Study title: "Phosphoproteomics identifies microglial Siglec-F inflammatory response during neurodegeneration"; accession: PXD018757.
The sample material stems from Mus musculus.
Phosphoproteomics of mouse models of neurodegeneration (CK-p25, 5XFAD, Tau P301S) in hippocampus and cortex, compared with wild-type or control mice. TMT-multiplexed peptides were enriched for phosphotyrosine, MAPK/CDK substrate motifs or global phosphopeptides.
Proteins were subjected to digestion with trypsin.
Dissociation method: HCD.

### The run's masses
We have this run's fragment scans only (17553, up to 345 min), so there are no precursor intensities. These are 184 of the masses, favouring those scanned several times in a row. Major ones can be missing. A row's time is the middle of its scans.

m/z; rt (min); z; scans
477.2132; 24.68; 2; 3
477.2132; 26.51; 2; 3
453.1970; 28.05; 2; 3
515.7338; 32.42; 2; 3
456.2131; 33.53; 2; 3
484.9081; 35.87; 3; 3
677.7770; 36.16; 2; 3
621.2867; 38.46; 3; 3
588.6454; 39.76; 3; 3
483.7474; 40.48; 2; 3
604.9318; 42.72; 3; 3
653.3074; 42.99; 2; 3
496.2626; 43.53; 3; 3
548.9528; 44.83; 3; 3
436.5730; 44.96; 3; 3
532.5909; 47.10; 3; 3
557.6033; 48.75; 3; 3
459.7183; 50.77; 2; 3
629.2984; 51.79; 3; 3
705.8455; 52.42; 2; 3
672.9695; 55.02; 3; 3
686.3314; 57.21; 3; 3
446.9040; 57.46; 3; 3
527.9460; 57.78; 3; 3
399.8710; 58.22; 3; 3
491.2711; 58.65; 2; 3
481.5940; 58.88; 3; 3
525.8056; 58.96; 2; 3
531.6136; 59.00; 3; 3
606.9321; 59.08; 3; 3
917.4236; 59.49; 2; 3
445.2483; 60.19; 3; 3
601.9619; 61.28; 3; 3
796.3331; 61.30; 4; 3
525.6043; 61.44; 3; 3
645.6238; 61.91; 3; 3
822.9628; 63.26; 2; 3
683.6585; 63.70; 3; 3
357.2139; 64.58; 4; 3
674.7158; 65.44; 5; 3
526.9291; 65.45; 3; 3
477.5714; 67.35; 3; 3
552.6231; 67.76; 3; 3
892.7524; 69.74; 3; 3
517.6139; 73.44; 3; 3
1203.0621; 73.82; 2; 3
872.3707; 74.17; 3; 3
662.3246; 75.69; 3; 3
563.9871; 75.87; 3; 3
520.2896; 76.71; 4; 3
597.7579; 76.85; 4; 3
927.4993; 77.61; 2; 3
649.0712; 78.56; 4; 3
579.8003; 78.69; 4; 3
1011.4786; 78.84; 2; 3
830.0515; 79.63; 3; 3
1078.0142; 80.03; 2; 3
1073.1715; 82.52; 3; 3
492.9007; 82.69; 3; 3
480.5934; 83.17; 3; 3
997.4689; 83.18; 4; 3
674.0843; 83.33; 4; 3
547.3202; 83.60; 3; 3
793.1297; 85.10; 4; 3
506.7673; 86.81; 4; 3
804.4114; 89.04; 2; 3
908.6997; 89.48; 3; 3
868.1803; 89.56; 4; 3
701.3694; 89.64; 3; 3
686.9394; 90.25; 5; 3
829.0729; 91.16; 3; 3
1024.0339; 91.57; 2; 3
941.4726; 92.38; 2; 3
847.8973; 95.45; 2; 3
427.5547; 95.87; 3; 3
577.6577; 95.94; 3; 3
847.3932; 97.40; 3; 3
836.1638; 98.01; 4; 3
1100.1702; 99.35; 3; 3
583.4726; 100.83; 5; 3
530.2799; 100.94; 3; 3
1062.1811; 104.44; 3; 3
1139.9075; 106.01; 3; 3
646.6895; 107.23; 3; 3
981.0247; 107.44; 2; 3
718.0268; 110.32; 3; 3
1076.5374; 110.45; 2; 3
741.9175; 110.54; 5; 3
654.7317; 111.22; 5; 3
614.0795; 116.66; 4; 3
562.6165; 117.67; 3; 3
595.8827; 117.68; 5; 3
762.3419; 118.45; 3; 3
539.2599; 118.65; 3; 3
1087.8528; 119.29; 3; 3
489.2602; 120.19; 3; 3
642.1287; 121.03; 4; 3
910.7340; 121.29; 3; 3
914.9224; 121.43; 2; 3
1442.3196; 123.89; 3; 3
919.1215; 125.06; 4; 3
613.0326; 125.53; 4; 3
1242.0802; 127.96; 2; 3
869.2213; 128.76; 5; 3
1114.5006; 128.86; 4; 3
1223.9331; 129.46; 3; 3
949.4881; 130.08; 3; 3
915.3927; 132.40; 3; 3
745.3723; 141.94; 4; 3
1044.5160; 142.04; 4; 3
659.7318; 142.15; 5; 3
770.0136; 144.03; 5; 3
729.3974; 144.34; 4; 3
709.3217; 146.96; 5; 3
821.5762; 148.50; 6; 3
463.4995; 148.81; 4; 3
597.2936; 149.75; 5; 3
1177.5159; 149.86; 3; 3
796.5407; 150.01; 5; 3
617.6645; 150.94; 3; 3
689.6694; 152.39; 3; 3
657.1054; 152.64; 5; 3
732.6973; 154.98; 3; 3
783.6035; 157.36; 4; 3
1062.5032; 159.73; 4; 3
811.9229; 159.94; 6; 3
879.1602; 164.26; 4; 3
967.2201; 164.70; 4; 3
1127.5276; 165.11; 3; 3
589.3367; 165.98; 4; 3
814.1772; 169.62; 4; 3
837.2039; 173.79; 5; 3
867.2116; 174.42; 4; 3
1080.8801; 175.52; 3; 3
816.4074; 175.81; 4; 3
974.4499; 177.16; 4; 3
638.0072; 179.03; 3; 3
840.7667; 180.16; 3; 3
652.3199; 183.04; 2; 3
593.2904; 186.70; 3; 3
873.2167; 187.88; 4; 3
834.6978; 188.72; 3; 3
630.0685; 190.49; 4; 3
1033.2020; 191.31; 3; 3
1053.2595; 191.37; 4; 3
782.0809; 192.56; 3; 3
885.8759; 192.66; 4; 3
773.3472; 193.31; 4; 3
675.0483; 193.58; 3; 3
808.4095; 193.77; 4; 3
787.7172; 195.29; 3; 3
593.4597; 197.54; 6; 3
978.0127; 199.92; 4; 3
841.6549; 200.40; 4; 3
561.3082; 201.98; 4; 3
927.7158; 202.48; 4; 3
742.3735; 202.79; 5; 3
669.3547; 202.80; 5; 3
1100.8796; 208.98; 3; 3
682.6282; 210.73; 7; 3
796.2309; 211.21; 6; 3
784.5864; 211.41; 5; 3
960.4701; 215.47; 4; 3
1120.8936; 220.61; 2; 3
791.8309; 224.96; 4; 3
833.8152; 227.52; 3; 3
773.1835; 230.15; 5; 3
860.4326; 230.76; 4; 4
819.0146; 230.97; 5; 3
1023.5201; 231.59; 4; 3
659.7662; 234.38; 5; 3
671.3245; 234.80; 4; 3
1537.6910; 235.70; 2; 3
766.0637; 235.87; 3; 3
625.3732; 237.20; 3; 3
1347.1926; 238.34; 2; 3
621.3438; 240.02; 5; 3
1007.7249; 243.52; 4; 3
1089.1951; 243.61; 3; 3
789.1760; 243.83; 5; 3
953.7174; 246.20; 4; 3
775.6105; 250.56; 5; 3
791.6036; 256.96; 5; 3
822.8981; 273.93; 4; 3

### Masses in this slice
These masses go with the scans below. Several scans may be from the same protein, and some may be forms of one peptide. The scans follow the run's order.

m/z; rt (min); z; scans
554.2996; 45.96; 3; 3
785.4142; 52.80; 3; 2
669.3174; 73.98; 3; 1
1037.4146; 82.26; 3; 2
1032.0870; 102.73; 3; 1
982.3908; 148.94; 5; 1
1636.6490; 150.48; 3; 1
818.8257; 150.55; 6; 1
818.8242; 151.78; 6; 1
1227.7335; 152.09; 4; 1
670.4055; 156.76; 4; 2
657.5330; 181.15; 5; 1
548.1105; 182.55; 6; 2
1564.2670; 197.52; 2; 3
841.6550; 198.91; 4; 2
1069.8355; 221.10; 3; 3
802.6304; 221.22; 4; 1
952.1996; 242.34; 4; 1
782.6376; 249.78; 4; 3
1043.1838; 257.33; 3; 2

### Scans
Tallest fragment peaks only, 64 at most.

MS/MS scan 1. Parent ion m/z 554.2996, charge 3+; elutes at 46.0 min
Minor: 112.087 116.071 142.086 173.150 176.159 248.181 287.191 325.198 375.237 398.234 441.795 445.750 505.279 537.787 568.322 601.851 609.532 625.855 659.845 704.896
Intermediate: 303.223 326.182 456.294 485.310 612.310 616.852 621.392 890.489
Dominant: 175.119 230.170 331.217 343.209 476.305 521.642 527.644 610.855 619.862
Suggested sequence: [TMT6plex]-TPPK[TMT6plex]S[Phospho]PGDPAR (very strong, 99%)
Protein: Tubulin polymerization-promoting protein (Tppp, Q7TQD2)
Interpreted peaks: 175.119 y1, 343.209 y3, 612.310 y6, 331.217 b1, 441.795 b4^2, 659.845 b8^2, 325.198 y3-H2O, 326.182 y3-NH3, 568.322 y9-H3PO4^2, 616.852 y10-H3PO4^2, 476.305 b5-H3PO4^2, 610.855 b8-H3PO4^2, 303.223 a1, 521.642 precursor-H3PO4^3, 112.087 Imm-R-NH3, 230.170 tag ion

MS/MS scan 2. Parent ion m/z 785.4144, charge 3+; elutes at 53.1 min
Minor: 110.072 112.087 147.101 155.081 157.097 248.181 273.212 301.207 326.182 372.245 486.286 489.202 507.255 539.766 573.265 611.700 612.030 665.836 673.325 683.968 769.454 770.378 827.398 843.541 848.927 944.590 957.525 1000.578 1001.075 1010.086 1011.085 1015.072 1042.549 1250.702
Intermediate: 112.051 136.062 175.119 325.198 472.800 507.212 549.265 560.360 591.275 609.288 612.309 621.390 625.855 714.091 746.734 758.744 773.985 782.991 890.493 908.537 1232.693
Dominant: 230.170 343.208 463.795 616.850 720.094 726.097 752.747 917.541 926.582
Relative to scan 1, the neutral mass is about 693.34 Da heavier. Recurring here: scan 1's y1, y3 and y6.
Suggested sequence: [TMT6plex]-AANK[TMT6plex]T[Phospho]PPK[TMT6plex]S[Phospho]PGDPAR (very strong, 99%)
Protein: Tubulin polymerization-promoting protein (Tppp, Q7TQD2)
Interpreted peaks: 175.119 y1, 343.208 y3, 612.309 y6, 665.836 y10^2, 301.207 b1, 372.245 b2, 486.286 b3, 843.541 b4, 325.198 y3-H2O, 326.182 y3-NH3, 1232.693 y10-H3PO4, 616.850 y10-H3PO4^2, 926.582 b5-H3PO4, 463.795 b5-H3PO4^2, 957.525 b12-H3PO4^2, 273.212 a1, 752.747 precursor-H3PO4^3, 155.081 internal PG, 112.087 Imm-R-NH3, 230.170 tag ion

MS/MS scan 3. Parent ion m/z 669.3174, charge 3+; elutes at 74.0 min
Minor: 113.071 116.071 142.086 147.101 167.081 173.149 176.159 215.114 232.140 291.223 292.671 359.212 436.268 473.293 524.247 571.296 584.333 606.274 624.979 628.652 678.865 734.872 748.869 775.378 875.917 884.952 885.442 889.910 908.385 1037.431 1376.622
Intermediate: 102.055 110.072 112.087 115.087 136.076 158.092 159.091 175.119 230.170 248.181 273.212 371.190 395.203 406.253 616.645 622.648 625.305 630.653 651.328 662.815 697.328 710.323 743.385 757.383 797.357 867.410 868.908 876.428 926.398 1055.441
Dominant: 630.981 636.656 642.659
Suggested sequence: [TMT6plex]-ERS[Phospho]LREESWEYGR (very strong, 99%)
Protein: Putative RNA-binding protein Luc7-like 1 (Luc7l, Q9CYI4)
Interpreted peaks: 175.119 y1, 232.140 y2, 395.203 y3, 524.247 y4, 710.323 y5, 797.357 y6, 926.398 y7, 1055.441 y8, 606.274 y9^2, 662.815 y10^2, 359.212 b1, 158.092 y1-NH3, 215.114 y2-NH3, 908.385 y7-H2O, 1037.431 y8-H2O, 697.328 y11-H3PO4^2, 775.378 y12-H3PO4^2, 584.333 b3-H3PO4, 292.671 b3-H3PO4^2, 757.383 b10-H3PO4^2, 636.656 precursor-H3PO4^3, 102.055 Imm-E, 112.087 Imm-R-NH3, 136.076 Imm-Y, 159.091 Imm-W, 230.170 tag ion

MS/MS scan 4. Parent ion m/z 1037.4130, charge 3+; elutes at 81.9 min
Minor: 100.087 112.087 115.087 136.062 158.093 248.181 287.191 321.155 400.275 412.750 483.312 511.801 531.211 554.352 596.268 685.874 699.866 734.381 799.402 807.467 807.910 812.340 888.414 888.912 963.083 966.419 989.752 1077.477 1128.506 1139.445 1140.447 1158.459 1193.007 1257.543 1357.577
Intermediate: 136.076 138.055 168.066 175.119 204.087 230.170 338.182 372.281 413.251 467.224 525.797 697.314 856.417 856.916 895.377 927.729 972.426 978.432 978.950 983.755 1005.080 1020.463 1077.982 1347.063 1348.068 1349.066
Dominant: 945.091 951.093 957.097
Suggested sequence: [TMT6plex]-GLM[Oxidation]AGGRPEGQYS[Phospho]EDEDT[Phospho]DTEEYR (moderate, 80%); alternatively [TMT6plex]-GLM[Oxidation]AGGRPEGQY[Phospho]SEDEDT[Phospho]DTEEYR (very weak, 10%)
Protein: Chaperone Ric-8A (Ric8a, Q3TIR3)
Interpreted peaks (top candidate): 175.119 y1, 338.182 y2, 467.224 y3, 596.268 y4, 697.314 y5, 812.340 y6, 287.191 b1, 400.275 b2, 158.093 y1-NH3, 321.155 y2-NH3, 895.377 y7-H3PO4, 1139.445 y9-H3PO4, 483.312 b3-CH4SO, 554.352 b4-CH4SO, 888.414 b15-H3PO4^2, 1158.459 b19-H3PO4^2, 372.281 a2, 112.087 Imm-R-NH3, 136.076 Imm-Y, 230.170 tag ion, 888.912 b15-H3PO4^2 13C, 1140.447 y9-H3PO4 13C

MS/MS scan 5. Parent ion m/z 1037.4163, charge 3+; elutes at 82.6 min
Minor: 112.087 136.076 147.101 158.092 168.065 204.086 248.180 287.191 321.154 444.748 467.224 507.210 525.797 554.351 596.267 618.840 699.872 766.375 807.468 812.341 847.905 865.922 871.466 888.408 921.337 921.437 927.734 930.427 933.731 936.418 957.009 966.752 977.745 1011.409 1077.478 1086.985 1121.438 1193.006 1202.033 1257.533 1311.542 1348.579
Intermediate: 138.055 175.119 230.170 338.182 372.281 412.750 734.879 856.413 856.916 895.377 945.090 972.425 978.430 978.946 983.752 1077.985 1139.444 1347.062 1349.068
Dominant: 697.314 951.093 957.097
Suggested sequence: [TMT6plex]-GLM[Oxidation]AGGRPEGQYS[Phospho]EDEDT[Phospho]DTEEYR (strong, 95%); alternatively [TMT6plex]-GLM[Oxidation]AGGRPEGQY[Phospho]SEDEDT[Phospho]DTEEYR (very weak, 5%)
Protein: Chaperone Ric-8A (Ric8a, Q3TIR3)
Interpreted peaks (top candidate): 175.119 y1, 338.182 y2, 467.224 y3, 596.267 y4, 697.314 y5, 812.341 y6, 287.191 b1, 444.748 b7^2, 158.092 y1-NH3, 321.154 y2-NH3, 895.377 y7-H3PO4, 1139.444 y9-H3PO4, 554.351 b4-CH4SO, 871.466 b7-NH3, 766.375 b13-H3PO4^2, 888.408 b15-H3PO4^2, 372.281 a2, 112.087 Imm-R-NH3, 136.076 Imm-Y, 230.170 tag ion

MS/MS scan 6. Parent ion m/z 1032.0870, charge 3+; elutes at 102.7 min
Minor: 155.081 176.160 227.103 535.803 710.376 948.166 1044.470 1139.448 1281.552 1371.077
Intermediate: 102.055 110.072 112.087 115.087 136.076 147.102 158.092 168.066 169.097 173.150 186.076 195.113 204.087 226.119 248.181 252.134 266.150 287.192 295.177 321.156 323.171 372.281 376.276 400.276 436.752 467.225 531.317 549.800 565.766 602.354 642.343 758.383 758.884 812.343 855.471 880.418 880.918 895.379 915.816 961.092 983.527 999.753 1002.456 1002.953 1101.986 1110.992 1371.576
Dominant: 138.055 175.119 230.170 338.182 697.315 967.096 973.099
Relative to scan 5, this peptide measures about 15.99 Da lighter. The peaks in common include that scan's b1, y1, y2, y3, y5 and y6. Moved by the same mass, divided by the ion's charge: scan 5's b7^2 to 436.752.
Suggested sequence: [TMT6plex]-GLMAGGRPEGQYS[Phospho]EDEDT[Phospho]DTEEYR (very strong, 99%)
Protein: Chaperone Ric-8A (Ric8a, Q3TIR3)
Interpreted peaks: 175.119 y1, 338.182 y2, 467.225 y3, 697.315 y5, 812.343 y6, 287.192 b1, 400.276 b2, 531.317 b3, 602.354 b4, 436.752 b7^2, 549.800 b9^2, 642.343 b11^2, 158.092 y1-NH3, 321.156 y2-NH3, 895.379 y7-H3PO4, 1139.448 y9-H3PO4, 855.471 b7-NH3, 758.383 b13-H3PO4^2, 880.418 b15-H3PO4^2, 1002.456 b17-H3PO4^2, 372.281 a2, 102.055 Imm-E, 112.087 Imm-R-NH3, 136.076 Imm-Y, 230.170 tag ion, 758.884 b13-H3PO4^2 13C, 880.918 b15-H3PO4^2 13C, 1002.953 b17-H3PO4^2 13C

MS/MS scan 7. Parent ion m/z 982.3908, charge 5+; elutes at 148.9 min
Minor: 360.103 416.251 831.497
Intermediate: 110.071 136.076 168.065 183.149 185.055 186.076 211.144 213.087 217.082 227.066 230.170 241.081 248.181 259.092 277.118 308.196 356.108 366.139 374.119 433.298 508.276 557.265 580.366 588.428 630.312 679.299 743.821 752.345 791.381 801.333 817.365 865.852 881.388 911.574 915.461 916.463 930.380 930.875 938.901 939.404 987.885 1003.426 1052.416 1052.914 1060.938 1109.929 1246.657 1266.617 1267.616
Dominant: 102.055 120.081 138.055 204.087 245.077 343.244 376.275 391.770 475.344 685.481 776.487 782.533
Suggested sequence: [TMT6plex]-K[TMT6plex]EDS[Phospho]DEDEDEEDEDDS[Phospho]DEDEDDEEEDEFEPPIVK[TMT6plex] (strong, 90%)
Protein: Nucleolin (Ncl, P09405)
Interpreted peaks: 376.275 y1, 475.344 y2, 588.428 y3, 685.481 y4, 343.244 y4^2, 782.533 y5, 391.770 y5^2, 911.574 y6, 831.497 b3, 416.251 b3^2, 557.265 b5^2, 679.299 b7^2, 743.821 b8^2, 801.333 b9^2, 865.852 b10^2, 930.380 b11^2, 987.885 b12^2, 1052.416 b13^2, 1109.929 b14^2, 508.276 b5-H3PO4^2, 630.312 b7-H3PO4^2, 752.345 b9-H3PO4^2, 881.388 b11-H3PO4^2, 938.901 b12-H3PO4^2, 1003.426 b13-H3PO4^2, 1060.938 b14-H3PO4^2, 183.149 internal PI-CO, 211.144 internal PI, 217.082 internal ED-CO, 227.066 internal ED-H2O, 241.081 internal EE-H2O, 245.077 internal ED, 259.092 internal EE, 277.118 internal EF, 308.196 internal PPI, 356.108 internal EDE-H2O, 360.103 internal DED, 374.119 internal EDE, 102.055 Imm-E, 120.081 Imm-F, 230.170 tag ion, 930.875 b11^2 13C, 939.404 b12-H3PO4^2 13C, 1052.914 b13^2 13C

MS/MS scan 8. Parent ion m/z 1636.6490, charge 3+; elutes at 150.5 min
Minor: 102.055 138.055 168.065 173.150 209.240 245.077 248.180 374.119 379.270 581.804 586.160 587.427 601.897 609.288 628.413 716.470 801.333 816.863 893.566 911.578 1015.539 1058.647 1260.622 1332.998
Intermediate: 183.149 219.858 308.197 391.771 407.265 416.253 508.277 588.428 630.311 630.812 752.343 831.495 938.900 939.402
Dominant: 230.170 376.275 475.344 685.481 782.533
The same neutral mass as scan 7, at another charge, but 2 min later. Shared peaks include that scan's b9^2, y1, y2, y3, y4, y5, y5^2 and y6.
Suggested sequence: [TMT6plex]-K[TMT6plex]EDS[Phospho]DEDEDEEDEDDS[Phospho]DEDEDDEEEDEFEPPIVK[TMT6plex] (strong, 90%)
Protein: Nucleolin (Ncl, P09405)
Interpreted peaks: 376.275 y1, 475.344 y2, 588.428 y3, 685.481 y4, 782.533 y5, 391.771 y5^2, 911.578 y6, 1058.647 y7, 587.427 b1, 716.470 b2, 831.495 b3, 416.253 b3^2, 801.333 b9^2, 893.566 y6-H2O, 1015.539 b5-H3PO4, 508.277 b5-H3PO4^2, 630.311 b7-H3PO4^2, 752.343 b9-H3PO4^2, 816.863 b10-H3PO4^2, 938.900 b12-H3PO4^2, 245.077 internal ED, 308.197 internal PPI, 374.119 internal EDE, 407.265 internal PPIV, 102.055 Imm-E, 230.170 tag ion, 630.812 b7-H3PO4^2 13C, 939.402 b12-H3PO4^2 13C

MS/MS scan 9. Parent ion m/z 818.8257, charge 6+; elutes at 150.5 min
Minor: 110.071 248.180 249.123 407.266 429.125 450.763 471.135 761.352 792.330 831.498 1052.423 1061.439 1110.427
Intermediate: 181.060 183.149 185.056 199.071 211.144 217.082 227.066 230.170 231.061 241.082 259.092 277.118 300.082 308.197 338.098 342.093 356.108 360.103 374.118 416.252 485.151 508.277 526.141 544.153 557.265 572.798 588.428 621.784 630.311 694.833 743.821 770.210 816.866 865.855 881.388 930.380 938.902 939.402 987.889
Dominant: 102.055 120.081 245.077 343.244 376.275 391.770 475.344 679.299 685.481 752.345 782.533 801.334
The same neutral mass as scan 7, at another charge, but 2 min later. Shared peaks include scan 7's b12^2, y1, y2, y3, y4, y4^2, y5 and y5^2.
Suggested sequence: [TMT6plex]-K[TMT6plex]EDS[Phospho]DEDEDEEDEDDS[Phospho]DEDEDDEEEDEFEPPIVK[TMT6plex] (strong, 90%)
Protein: Nucleolin (Ncl, P09405)
Interpreted peaks: 376.275 y1, 475.344 y2, 588.428 y3, 685.481 y4, 343.244 y4^2, 782.533 y5, 391.770 y5^2, 831.498 b3, 416.252 b3^2, 557.265 b5^2, 621.784 b6^2, 679.299 b7^2, 743.821 b8^2, 801.334 b9^2, 865.855 b10^2, 930.380 b11^2, 987.889 b12^2, 450.763 b4-H3PO4^2, 508.277 b5-H3PO4^2, 572.798 b6-H3PO4^2, 630.311 b7-H3PO4^2, 694.833 b8-H3PO4^2, 752.345 b9-H3PO4^2, 792.330 b9-H2O^2, 816.866 b10-H3PO4^2, 881.388 b11-H3PO4^2, 938.902 b12-H3PO4^2, 183.149 internal PI-CO, 211.144 internal PI, 217.082 internal ED-CO, 227.066 internal ED-H2O, 231.061 internal DD, 241.082 internal EE-H2O, 245.077 internal ED, 249.123 internal EF-CO, 259.092 internal EE, 277.118 internal EF, 308.197 internal PPI, 342.093 internal DED-H2O, 356.108 internal EDE-H2O, 360.103 internal DED, 374.118 internal EDE, 407.266 internal PPIV, 102.055 Imm-E, 120.081 Imm-F, 230.170 tag ion, 939.402 b12-H3PO4^2 13C

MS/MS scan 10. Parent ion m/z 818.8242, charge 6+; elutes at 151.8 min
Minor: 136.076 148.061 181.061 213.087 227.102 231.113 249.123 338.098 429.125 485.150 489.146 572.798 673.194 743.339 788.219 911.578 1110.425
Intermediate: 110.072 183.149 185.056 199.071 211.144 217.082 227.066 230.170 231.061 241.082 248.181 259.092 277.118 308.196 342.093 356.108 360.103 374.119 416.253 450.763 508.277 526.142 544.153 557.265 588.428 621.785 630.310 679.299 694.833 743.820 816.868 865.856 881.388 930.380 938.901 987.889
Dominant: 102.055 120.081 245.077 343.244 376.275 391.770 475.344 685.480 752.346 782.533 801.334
Same precursor as scan 9. Recurring here: that scan's b12^2, y1, y2, y3, y4, y4^2, y5 and y5^2.
Suggested sequence: [TMT6plex]-K[TMT6plex]EDS[Phospho]DEDEDEEDEDDS[Phospho]DEDEDDEEEDEFEPPIVK[TMT6plex] (strong, 90%)
Protein: Nucleolin (Ncl, P09405)
Interpreted peaks: 376.275 y1, 475.344 y2, 588.428 y3, 685.480 y4, 343.244 y4^2, 782.533 y5, 391.770 y5^2, 911.578 y6, 416.253 b3^2, 557.265 b5^2, 621.785 b6^2, 679.299 b7^2, 743.820 b8^2, 801.334 b9^2, 865.856 b10^2, 930.380 b11^2, 987.889 b12^2, 450.763 b4-H3PO4^2, 508.277 b5-H3PO4^2, 572.798 b6-H3PO4^2, 630.310 b7-H3PO4^2, 694.833 b8-H3PO4^2, 752.346 b9-H3PO4^2, 816.868 b10-H3PO4^2, 881.388 b11-H3PO4^2, 938.901 b12-H3PO4^2, 183.149 internal PI-CO, 211.144 internal PI, 217.082 internal ED-CO, 227.066 internal ED-H2O, 227.102 internal EP, 231.061 internal DD, 241.082 internal EE-H2O, 245.077 internal ED, 249.123 internal EF-CO, 259.092 internal EE, 277.118 internal EF, 308.196 internal PPI, 342.093 internal DED-H2O, 356.108 internal EDE-H2O, 360.103 internal DED, 374.119 internal EDE, 489.146 internal DEDE, 102.055 Imm-E, 120.081 Imm-F, 230.170 tag ion

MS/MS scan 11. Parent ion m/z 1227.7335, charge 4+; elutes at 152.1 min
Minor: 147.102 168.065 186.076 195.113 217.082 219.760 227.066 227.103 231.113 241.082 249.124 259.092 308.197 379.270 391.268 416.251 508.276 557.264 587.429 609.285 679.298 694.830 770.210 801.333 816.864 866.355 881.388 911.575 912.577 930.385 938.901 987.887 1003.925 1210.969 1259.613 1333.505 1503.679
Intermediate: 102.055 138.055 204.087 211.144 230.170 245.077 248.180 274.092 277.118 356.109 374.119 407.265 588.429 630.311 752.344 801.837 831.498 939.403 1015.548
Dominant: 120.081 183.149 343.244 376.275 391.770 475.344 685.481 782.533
The same neutral mass as scan 10, in a different charge state and at about the same time. The peaks in common include scan 10's y1, y2, y3, y4, y4^2, y5, y5^2 and y6.
Suggested sequence: [TMT6plex]-K[TMT6plex]EDS[Phospho]DEDEDEEDEDDS[Phospho]DEDEDDEEEDEFEPPIVK[TMT6plex] (strong, 90%)
Protein: Nucleolin (Ncl, P09405)
Interpreted peaks: 376.275 y1, 475.344 y2, 588.429 y3, 685.481 y4, 343.244 y4^2, 782.533 y5, 391.770 y5^2, 911.575 y6, 587.429 b1, 831.498 b3, 416.251 b3^2, 557.264 b5^2, 679.298 b7^2, 801.333 b9^2, 930.385 b11^2, 987.887 b12^2, 1015.548 b5-H3PO4, 508.276 b5-H3PO4^2, 1259.613 b7-H3PO4, 630.311 b7-H3PO4^2, 694.830 b8-H3PO4^2, 1503.679 b9-H3PO4, 752.344 b9-H3PO4^2, 816.864 b10-H3PO4^2, 881.388 b11-H3PO4^2, 938.901 b12-H3PO4^2, 183.149 internal PI-CO, 195.113 internal PP, 211.144 internal PI, 217.082 internal ED-CO, 227.066 internal ED-H2O, 227.103 internal EP, 241.082 internal EE-H2O, 245.077 internal ED, 249.124 internal EF-CO, 259.092 internal EE, 277.118 internal EF, 308.197 internal PPI, 356.109 internal EDE-H2O, 374.119 internal EDE, 407.265 internal PPIV, 102.055 Imm-E, 120.081 Imm-F, 230.170 tag ion, 801.837 b9^2 13C, 912.577 y6 13C, 939.403 b12-H3PO4^2 13C

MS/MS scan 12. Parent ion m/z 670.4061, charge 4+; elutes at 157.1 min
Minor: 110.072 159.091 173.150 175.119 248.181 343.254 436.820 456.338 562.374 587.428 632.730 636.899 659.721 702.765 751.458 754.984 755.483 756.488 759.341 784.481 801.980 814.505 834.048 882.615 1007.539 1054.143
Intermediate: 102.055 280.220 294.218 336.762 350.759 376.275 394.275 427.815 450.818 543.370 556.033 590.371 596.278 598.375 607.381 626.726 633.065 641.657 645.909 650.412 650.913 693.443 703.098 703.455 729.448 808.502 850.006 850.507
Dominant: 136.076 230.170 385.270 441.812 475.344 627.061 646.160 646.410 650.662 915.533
Suggested sequence: [TMT6plex]-K[TMT6plex]LS[Phospho]LPTDLK[TMT6plex]PDLDVK[TMT6plex] (very strong, 98%)
Protein: Syntaxin-binding protein 5 (Stxbp5, Q8K400)
Interpreted peaks: 376.275 y1, 475.344 y2, 590.371 y3, 703.455 y4, 915.533 y6, 636.899 y7^2, 693.443 y8^2, 850.006 y11^2, 587.428 b1, 294.218 b1^2, 350.759 b2^2, 385.270 b3-H3PO4^2, 882.615 b4-H3PO4, 441.812 b4-H3PO4^2, 598.375 b7-H3PO4^2, 645.909 precursor-H3PO4^4, 784.481 internal PTDLK[TMT6plex], 230.170 tag ion, 850.507 y11^2 13C

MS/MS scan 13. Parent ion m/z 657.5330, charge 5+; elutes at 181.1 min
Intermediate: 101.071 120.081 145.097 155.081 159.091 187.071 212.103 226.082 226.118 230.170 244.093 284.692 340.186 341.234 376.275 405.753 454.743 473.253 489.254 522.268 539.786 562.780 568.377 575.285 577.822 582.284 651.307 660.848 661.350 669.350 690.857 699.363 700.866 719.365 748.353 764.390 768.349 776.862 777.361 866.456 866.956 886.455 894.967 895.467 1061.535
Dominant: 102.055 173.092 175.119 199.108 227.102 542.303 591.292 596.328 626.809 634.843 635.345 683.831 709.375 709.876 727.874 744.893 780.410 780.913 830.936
Suggested sequence: [TMT6plex]-RLS[Phospho]LESEGANEGATAAPELSALEEAFRR (very strong, 99%)
Protein: Tubulin polymerization-promoting protein (Tppp, Q7TQD2)
Interpreted peaks: 175.119 y1, 539.786 y9^2, 596.328 y10^2, 660.848 y11^2, 709.375 y12^2, 473.253 y12^3, 744.893 y13^2, 780.410 y14^2, 830.936 y15^2, 866.456 y16^2, 894.967 y17^2, 454.743 b5^2, 562.780 b7^2, 591.292 b8^2, 626.809 b9^2, 683.831 b10^2, 748.353 b11^2, 776.862 b12^2, 1061.535 y9-NH3, 700.866 y12-NH3^2, 886.455 y17-NH3^2, 568.377 b3-H3PO4, 284.692 b3-H3PO4^2, 341.234 b4-H3PO4^2, 405.753 b5-H3PO4^2, 489.254 b6-H2O^2, 542.303 b8-H3PO4^2, 582.284 b8-H2O^2, 577.822 b9-H3PO4^2, 634.843 b10-H3PO4^2, 699.363 b11-H3PO4^2, 727.874 b12-H3PO4^2, 768.349 b12-NH3^2, 145.097 internal AT-CO, 155.081 internal AT-H2O, 173.092 internal AT, 187.071 internal EG, 199.108 internal PE-CO, 226.082 internal NE-H2O, 227.102 internal PE, 244.093 internal NE, 340.186 internal PEL, 102.055 Imm-E, 120.081 Imm-F, 230.170 tag ion, 635.345 b10-H3PO4^2 13C, 709.876 y12^2 13C, 777.361 b12^2 13C, 780.913 y14^2 13C, 866.956 y16^2 13C, 895.467 y17^2 13C

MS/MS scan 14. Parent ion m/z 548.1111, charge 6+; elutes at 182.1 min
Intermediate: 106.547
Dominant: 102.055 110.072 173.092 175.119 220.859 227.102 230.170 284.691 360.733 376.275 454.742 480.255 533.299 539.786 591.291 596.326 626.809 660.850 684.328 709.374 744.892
Same neutral mass as scan 13, in a different charge state. Shared peaks include that scan's b8^2, b9^2, y1, y9^2, y10^2, y11^2, y12^2 and y13^2.
Suggested sequence: [TMT6plex]-RLS[Phospho]LESEGANEGATAAPELSALEEAFRR (strong, 85%)
Protein: Tubulin polymerization-promoting protein (Tppp, Q7TQD2)
Interpreted peaks: 175.119 y1, 539.786 y9^2, 596.326 y10^2, 660.850 y11^2, 709.374 y12^2, 744.892 y13^2, 454.742 b5^2, 591.291 b8^2, 626.809 b9^2, 284.691 b3-H3PO4^2, 173.092 internal AT, 227.102 internal PE, 102.055 Imm-E, 230.170 tag ion

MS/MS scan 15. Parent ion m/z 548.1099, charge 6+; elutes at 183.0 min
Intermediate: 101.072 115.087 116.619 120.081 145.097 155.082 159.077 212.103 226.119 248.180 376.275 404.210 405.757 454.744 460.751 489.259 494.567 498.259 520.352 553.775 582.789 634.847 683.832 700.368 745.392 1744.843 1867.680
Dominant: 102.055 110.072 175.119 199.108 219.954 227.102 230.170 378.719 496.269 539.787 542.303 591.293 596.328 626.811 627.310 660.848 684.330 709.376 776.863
Same precursor as scan 14. Shared peaks include scan 14's b5^2, b8^2, b9^2, y1, y9^2, y10^2, y11^2 and y12^2.
Suggested sequence: [TMT6plex]-RLS[Phospho]LESEGANEGATAAPELSALEEAFRR (very strong, 98%)
Protein: Tubulin polymerization-promoting protein (Tppp, Q7TQD2)
Interpreted peaks: 175.119 y1, 404.210 y6^2, 460.751 y7^2, 496.269 y8^2, 539.787 y9^2, 596.328 y10^2, 660.848 y11^2, 709.376 y12^2, 454.744 b5^2, 498.259 b6^2, 591.293 b8^2, 626.811 b9^2, 683.832 b10^2, 776.863 b12^2, 700.368 y12-H2O^2, 405.757 b5-H3PO4^2, 489.259 b6-H2O^2, 553.775 b7-H2O^2, 542.303 b8-H3PO4^2, 634.847 b10-H3PO4^2, 159.077 internal SA, 199.108 internal PE-CO, 227.102 internal PE, 102.055 Imm-E, 120.081 Imm-F, 230.170 tag ion

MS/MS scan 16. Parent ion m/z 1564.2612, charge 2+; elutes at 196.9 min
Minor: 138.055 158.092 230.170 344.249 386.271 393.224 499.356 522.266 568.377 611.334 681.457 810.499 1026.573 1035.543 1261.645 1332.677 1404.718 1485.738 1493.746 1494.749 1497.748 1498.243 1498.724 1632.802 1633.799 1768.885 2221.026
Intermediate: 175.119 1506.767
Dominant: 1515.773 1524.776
Suggested sequence: [TMT6plex]-RLS[Phospho]LESEGANEGATAAPELSALEEAFR (very strong, 98%)
Protein: Tubulin polymerization-promoting protein (Tppp, Q7TQD2)
Interpreted peaks: 175.119 y1, 393.224 y3, 522.266 y4, 1035.543 y9, 1261.645 y11, 1332.677 y12, 386.271 b1, 499.356 b2, 158.092 y1-NH3, 568.377 b3-H3PO4, 681.457 b4-H3PO4, 810.499 b5-H3PO4, 1026.573 b7-H3PO4, 1768.885 b16-H3PO4, 230.170 tag ion

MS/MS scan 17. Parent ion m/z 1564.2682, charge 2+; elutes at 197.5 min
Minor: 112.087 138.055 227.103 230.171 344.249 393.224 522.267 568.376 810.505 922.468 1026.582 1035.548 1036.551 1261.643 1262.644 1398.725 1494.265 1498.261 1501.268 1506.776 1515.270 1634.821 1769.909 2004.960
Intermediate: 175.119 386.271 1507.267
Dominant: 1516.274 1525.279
Same precursor as scan 16. Shared peaks include scan 16's b1, y1, y3, y4, y9 and y11.
Suggested sequence: [TMT6plex]-RLS[Phospho]LESEGANEGATAAPELSALEEAFR (moderate, 80%); alternatively [TMT6plex]-RLSLES[Phospho]EGANEGATAAPELSALEEAFR (very weak, 5%)
Protein: Tubulin polymerization-promoting protein (Tppp, Q7TQD2)
Interpreted peaks (top candidate): 175.119 y1, 393.224 y3, 522.267 y4, 922.468 y8, 1035.548 y9, 1261.643 y11, 386.271 b1, 568.376 b3-H3PO4, 810.505 b5-H3PO4, 1026.582 b7-H3PO4, 1515.270 precursor-H3PO4^2, 112.087 Imm-R-NH3, 230.171 tag ion, 1036.551 y9 13C, 1262.644 y11 13C

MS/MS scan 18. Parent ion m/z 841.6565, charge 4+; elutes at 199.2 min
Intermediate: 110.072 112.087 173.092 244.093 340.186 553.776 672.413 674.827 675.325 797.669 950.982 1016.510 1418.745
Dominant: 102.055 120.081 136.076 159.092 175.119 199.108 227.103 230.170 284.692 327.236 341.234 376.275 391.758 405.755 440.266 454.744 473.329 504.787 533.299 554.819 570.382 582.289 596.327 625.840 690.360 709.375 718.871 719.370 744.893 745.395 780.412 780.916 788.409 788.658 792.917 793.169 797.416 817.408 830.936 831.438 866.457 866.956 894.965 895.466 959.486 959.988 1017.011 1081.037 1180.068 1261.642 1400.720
Against scan 13, this peptide measures about 79.97 Da heavier. The peaks in common include that scan's y1, y10^2, y12^2, y13^2, y14^2, y15^2, y16^2 and y17^2.
Suggested sequence: [TMT6plex]-RLS[Phospho]LES[Phospho]EGANEGATAAPELSALEEAFRR (very strong, 99%)
Protein: Tubulin polymerization-promoting protein (Tppp, Q7TQD2)
Interpreted peaks: 175.119 y1, 596.327 y10^2, 709.375 y12^2, 744.893 y13^2, 780.412 y14^2, 830.936 y15^2, 866.457 y16^2, 894.965 y17^2, 959.486 y18^2, 1016.510 y19^2, 454.744 b5^2, 1400.720 y12-NH3, 950.982 y18-NH3^2, 284.692 b3-H3PO4^2, 341.234 b4-H3PO4^2, 405.755 b5-H3PO4^2, 553.776 b7-H3PO4^2, 582.289 b8-H3PO4^2, 674.827 b10-H3PO4^2, 340.186 internal PEL, 102.055 Imm-E, 112.087 Imm-R-NH3, 120.081 Imm-F, 230.170 tag ion, 675.325 b10-H3PO4^2 13C, 745.395 y13^2 13C, 780.916 y14^2 13C, 831.438 y15^2 13C, 866.956 y16^2 13C, 895.466 y17^2 13C, 959.988 y18^2 13C, 1017.011 y19^2 13C

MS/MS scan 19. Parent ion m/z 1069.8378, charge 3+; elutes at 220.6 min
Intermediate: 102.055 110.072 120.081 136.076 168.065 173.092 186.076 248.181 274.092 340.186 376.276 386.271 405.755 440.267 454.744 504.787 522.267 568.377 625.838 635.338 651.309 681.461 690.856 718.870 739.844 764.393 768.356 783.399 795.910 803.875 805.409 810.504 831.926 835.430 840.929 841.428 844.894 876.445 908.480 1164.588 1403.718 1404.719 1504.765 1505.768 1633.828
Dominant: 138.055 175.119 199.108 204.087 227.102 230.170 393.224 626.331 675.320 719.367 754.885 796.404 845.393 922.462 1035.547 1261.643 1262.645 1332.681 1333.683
Against scan 16, this peptide measures about 79.98 Da heavier. The peaks in common include that scan's b1, y1, y3, y4, y9, y11 and y12.
Suggested sequence: [TMT6plex]-RLS[Phospho]LES[Phospho]EGANEGATAAPELSALEEAFR (strong, 95%)
Protein: Tubulin polymerization-promoting protein (Tppp, Q7TQD2)
Interpreted peaks: 175.119 y1, 393.224 y3, 522.267 y4, 651.309 y5, 764.393 y6, 835.430 y7, 922.462 y8, 1035.547 y9, 1164.588 y10, 1261.643 y11, 1332.681 y12, 1403.718 y13, 1504.765 y14, 386.271 b1, 908.480 b5, 454.744 b5^2, 568.377 b3-H3PO4, 681.461 b4-H3PO4, 810.504 b5-H3PO4, 405.755 b5-H3PO4^2, 340.186 internal PEL, 102.055 Imm-E, 120.081 Imm-F, 230.170 tag ion, 1262.645 y11 13C, 1333.683 y12 13C, 1404.719 y13 13C, 1505.768 y14 13C

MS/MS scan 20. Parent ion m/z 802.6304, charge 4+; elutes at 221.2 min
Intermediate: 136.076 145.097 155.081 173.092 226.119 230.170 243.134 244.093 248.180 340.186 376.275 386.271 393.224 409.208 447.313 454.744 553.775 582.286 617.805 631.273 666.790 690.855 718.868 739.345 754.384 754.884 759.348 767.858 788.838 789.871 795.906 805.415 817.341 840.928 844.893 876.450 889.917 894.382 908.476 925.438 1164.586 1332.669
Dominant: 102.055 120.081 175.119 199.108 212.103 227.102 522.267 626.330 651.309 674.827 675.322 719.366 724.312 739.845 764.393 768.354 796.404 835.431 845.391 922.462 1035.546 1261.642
Same neutral mass as scan 19, at another charge. Shared peaks include scan 19's y5, y6, y7, y8, y9, y10, y11 and y12.
Suggested sequence: [TMT6plex]-RLS[Phospho]LES[Phospho]EGANEGATAAPELSALEEAFR (very strong, 99%)
Protein: Tubulin polymerization-promoting protein (Tppp, Q7TQD2)
Interpreted peaks: 175.119 y1, 393.224 y3, 522.267 y4, 651.309 y5, 764.393 y6, 835.431 y7, 922.462 y8, 1035.546 y9, 1164.586 y10, 1261.642 y11, 1332.669 y12, 386.271 b1, 908.476 b5, 454.744 b5^2, 631.273 b8^2, 666.790 b9^2, 553.775 b7-H3PO4^2, 582.286 b8-H3PO4^2, 617.805 b9-H3PO4^2, 674.827 b10-H3PO4^2, 739.345 b11-H3PO4^2, 767.858 b12-H3PO4^2, 894.382 b14-NH3^2, 145.097 internal AT-CO, 155.081 internal AT-H2O, 173.092 internal AT, 199.108 internal PE-CO, 227.102 internal PE, 243.134 internal LE, 244.093 internal NE, 340.186 internal PEL, 102.055 Imm-E, 120.081 Imm-F, 230.170 tag ion, 768.354 b12-H3PO4^2 13C

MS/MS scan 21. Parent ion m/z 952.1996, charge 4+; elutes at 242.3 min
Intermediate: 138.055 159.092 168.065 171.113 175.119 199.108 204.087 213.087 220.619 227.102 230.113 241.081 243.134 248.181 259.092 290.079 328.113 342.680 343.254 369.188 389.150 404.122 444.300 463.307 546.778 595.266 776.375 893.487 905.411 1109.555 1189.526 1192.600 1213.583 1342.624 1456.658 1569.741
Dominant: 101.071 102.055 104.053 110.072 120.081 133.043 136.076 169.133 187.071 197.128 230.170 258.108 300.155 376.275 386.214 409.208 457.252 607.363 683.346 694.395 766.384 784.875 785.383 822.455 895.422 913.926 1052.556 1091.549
Suggested sequence: [TMT6plex]-LTYSQETC[Carbamidomethyl]ENLQEMLGELFTPVET[Phospho]PEAPNR (strong, 90%)
Protein: Syntaxin-binding protein 5 (Stxbp5, Q8K400)
Interpreted peaks: 175.119 y1, 386.214 y3, 457.252 y4, 683.346 y6, 1189.526 y10, 595.266 y10^2, 343.254 b1, 444.300 b2, 607.363 b3, 694.395 b4, 822.455 b5, 369.188 y3-NH3, 766.384 y7-H3PO4, 895.422 y8-H3PO4, 1091.549 y10-H3PO4, 1192.600 y11-H3PO4, 169.133 internal PV-CO, 171.113 internal LG, 187.071 internal GE, 197.128 internal PV, 199.108 internal TP, 227.102 internal PE, 230.113 internal QE-CO, 243.134 internal EL, 258.108 internal QE, 290.079 internal C[Carbamidomethyl]E, 300.155 internal LGE, 389.150 internal QEM, 404.122 internal C[Carbamidomethyl]EN, 101.071 Imm-Q, 102.055 Imm-E, 104.053 Imm-M, 120.081 Imm-F, 133.043 Imm-C(cam), 136.076 Imm-Y, 230.170 tag ion

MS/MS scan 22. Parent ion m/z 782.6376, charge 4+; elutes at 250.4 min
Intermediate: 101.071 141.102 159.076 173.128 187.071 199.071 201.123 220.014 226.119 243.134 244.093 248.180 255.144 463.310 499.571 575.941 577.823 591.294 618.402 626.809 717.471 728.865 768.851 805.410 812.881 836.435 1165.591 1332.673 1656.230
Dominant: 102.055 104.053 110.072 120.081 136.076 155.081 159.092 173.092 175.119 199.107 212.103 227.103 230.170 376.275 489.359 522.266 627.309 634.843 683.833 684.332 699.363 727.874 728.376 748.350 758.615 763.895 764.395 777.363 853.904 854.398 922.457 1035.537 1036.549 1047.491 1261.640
The same neutral mass as scan 16, at another charge, but 53 min later. A modification may sit on another residue here, which would move the fragments between the two sites. Recurring here: scan 16's y1, y4, y9, y11 and y12.
Suggested sequence: [TMT6plex]-RLSLES[Phospho]EGANEGATAAPELSALEEAFR (weak, 60%); alternatively [TMT6plex]-RLS[Phospho]LESEGANEGATAAPELSALEEAFR (very weak, 30%)
Protein: Tubulin polymerization-promoting protein (Tppp, Q7TQD2)
Interpreted peaks (top candidate): 175.119 y1, 522.266 y4, 764.395 y6, 922.457 y8, 1035.537 y9, 1261.640 y11, 1332.673 y12, 591.294 b8^2, 626.809 b9^2, 683.833 b10^2, 748.350 b11^2, 577.823 b9-H3PO4^2, 634.843 b10-H3PO4^2, 699.363 b11-H3PO4^2, 727.874 b12-H3PO4^2, 853.904 b14-H2O^2, 854.398 b14-NH3^2, 102.055 Imm-E, 120.081 Imm-F, 230.170 tag ion, 684.332 b10^2 13C, 728.376 b12-H3PO4^2 13C

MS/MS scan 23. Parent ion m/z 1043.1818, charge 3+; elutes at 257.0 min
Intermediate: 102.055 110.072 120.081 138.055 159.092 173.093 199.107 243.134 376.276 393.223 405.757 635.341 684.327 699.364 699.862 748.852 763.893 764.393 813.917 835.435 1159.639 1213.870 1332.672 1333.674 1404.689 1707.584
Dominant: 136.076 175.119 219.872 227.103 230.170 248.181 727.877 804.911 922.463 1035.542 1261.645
The same neutral mass as scan 16, at another charge, but 60 min later. The peaks in common include scan 16's y1, y3, y9, y11 and y12.
Suggested sequence: [TMT6plex]-RLS[Phospho]LESEGANEGATAAPELSALEEAFR (moderate, 75%); alternatively [TMT6plex]-RLSLES[Phospho]EGANEGATAAPELSALEEAFR (very weak, 10%)
Protein: Tubulin polymerization-promoting protein (Tppp, Q7TQD2)
Interpreted peaks (top candidate): 175.119 y1, 393.223 y3, 764.393 y6, 835.435 y7, 922.463 y8, 1035.542 y9, 1261.645 y11, 1332.672 y12, 405.757 b5-H3PO4^2, 699.364 b11-H3PO4^2, 727.877 b12-H3PO4^2, 813.917 b14-H3PO4^2, 173.093 internal AT, 199.107 internal PE-CO, 227.103 internal PE, 243.134 internal LE, 102.055 Imm-E, 120.081 Imm-F, 230.170 tag ion, 699.862 b11-H3PO4^2 13C, 1333.674 y12 13C

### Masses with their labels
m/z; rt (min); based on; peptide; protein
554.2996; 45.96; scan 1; [TMT6plex]-TPPK[TMT6plex]S[Phospho]PGDPAR; Tppp
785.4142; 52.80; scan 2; [TMT6plex]-AANK[TMT6plex]T[Phospho]PPK[TMT6plex]S[Phospho]PGDPAR; Tppp
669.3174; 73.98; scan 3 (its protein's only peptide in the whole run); [TMT6plex]-ERS[Phospho]LREESWEYGR; Luc7l (rests on one peptide)
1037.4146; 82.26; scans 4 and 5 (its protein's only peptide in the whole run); [TMT6plex]-GLM[Oxidation]AGGRPEGQYS[Phospho]EDEDT[Phospho]DTEEYR (site uncertain); Ric8a (rests on one peptide)
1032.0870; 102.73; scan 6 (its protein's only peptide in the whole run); [TMT6plex]-GLMAGGRPEGQYS[Phospho]EDEDT[Phospho]DTEEYR; Ric8a (rests on one peptide)
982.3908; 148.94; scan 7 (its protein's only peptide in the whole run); [TMT6plex]-K[TMT6plex]EDS[Phospho]DEDEDEEDEDDS[Phospho]DEDEDDEEEDEFEPPIVK[TMT6plex]; Ncl (rests on one peptide)
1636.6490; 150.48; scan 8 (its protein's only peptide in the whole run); [TMT6plex]-K[TMT6plex]EDS[Phospho]DEDEDEEDEDDS[Phospho]DEDEDDEEEDEFEPPIVK[TMT6plex]; Ncl (rests on one peptide)
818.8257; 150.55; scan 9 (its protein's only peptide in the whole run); [TMT6plex]-K[TMT6plex]EDS[Phospho]DEDEDEEDEDDS[Phospho]DEDEDDEEEDEFEPPIVK[TMT6plex]; Ncl (rests on one peptide)
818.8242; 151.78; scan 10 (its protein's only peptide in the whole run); [TMT6plex]-K[TMT6plex]EDS[Phospho]DEDEDEEDEDDS[Phospho]DEDEDDEEEDEFEPPIVK[TMT6plex]; Ncl (rests on one peptide)
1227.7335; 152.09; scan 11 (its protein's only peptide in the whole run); [TMT6plex]-K[TMT6plex]EDS[Phospho]DEDEDEEDEDDS[Phospho]DEDEDDEEEDEFEPPIVK[TMT6plex]; Ncl (rests on one peptide)
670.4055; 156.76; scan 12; [TMT6plex]-K[TMT6plex]LS[Phospho]LPTDLK[TMT6plex]PDLDVK[TMT6plex]; Stxbp5
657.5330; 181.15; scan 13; [TMT6plex]-RLS[Phospho]LESEGANEGATAAPELSALEEAFRR; Tppp
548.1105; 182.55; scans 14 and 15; [TMT6plex]-RLS[Phospho]LESEGANEGATAAPELSALEEAFRR; Tppp
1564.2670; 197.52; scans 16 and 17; [TMT6plex]-RLS[Phospho]LESEGANEGATAAPELSALEEAFR; Tppp
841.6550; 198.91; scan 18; [TMT6plex]-RLS[Phospho]LES[Phospho]EGANEGATAAPELSALEEAFRR; Tppp
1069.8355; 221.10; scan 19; [TMT6plex]-RLS[Phospho]LES[Phospho]EGANEGATAAPELSALEEAFR; Tppp
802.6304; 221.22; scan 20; [TMT6plex]-RLS[Phospho]LES[Phospho]EGANEGATAAPELSALEEAFR; Tppp
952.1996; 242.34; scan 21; [TMT6plex]-LTYSQETC[Carbamidomethyl]ENLQEMLGELFTPVET[Phospho]PEAPNR; Stxbp5
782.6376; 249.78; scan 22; [TMT6plex]-RLSLES[Phospho]EGANEGATAAPELSALEEAFR (site uncertain); Tppp
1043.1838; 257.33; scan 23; [TMT6plex]-RLS[Phospho]LESEGANEGATAAPELSALEEAFR (site uncertain); Tppp

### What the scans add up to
- Scans 1, 2, 13, 14, 15, 16, 17, 18, 19, 20, 22 and 23: 4 peptides of Tubulin polymerization-promoting protein (Tppp, Q7TQD2). These scans cover residues 11-25 and 29-56 of its 218 residues.
- Scans 12 and 21: 2 peptides of Syntaxin-binding protein 5 (Stxbp5, Q8K400). These scans cover residues 758-772 and 1017-1046 of its 1152 residues.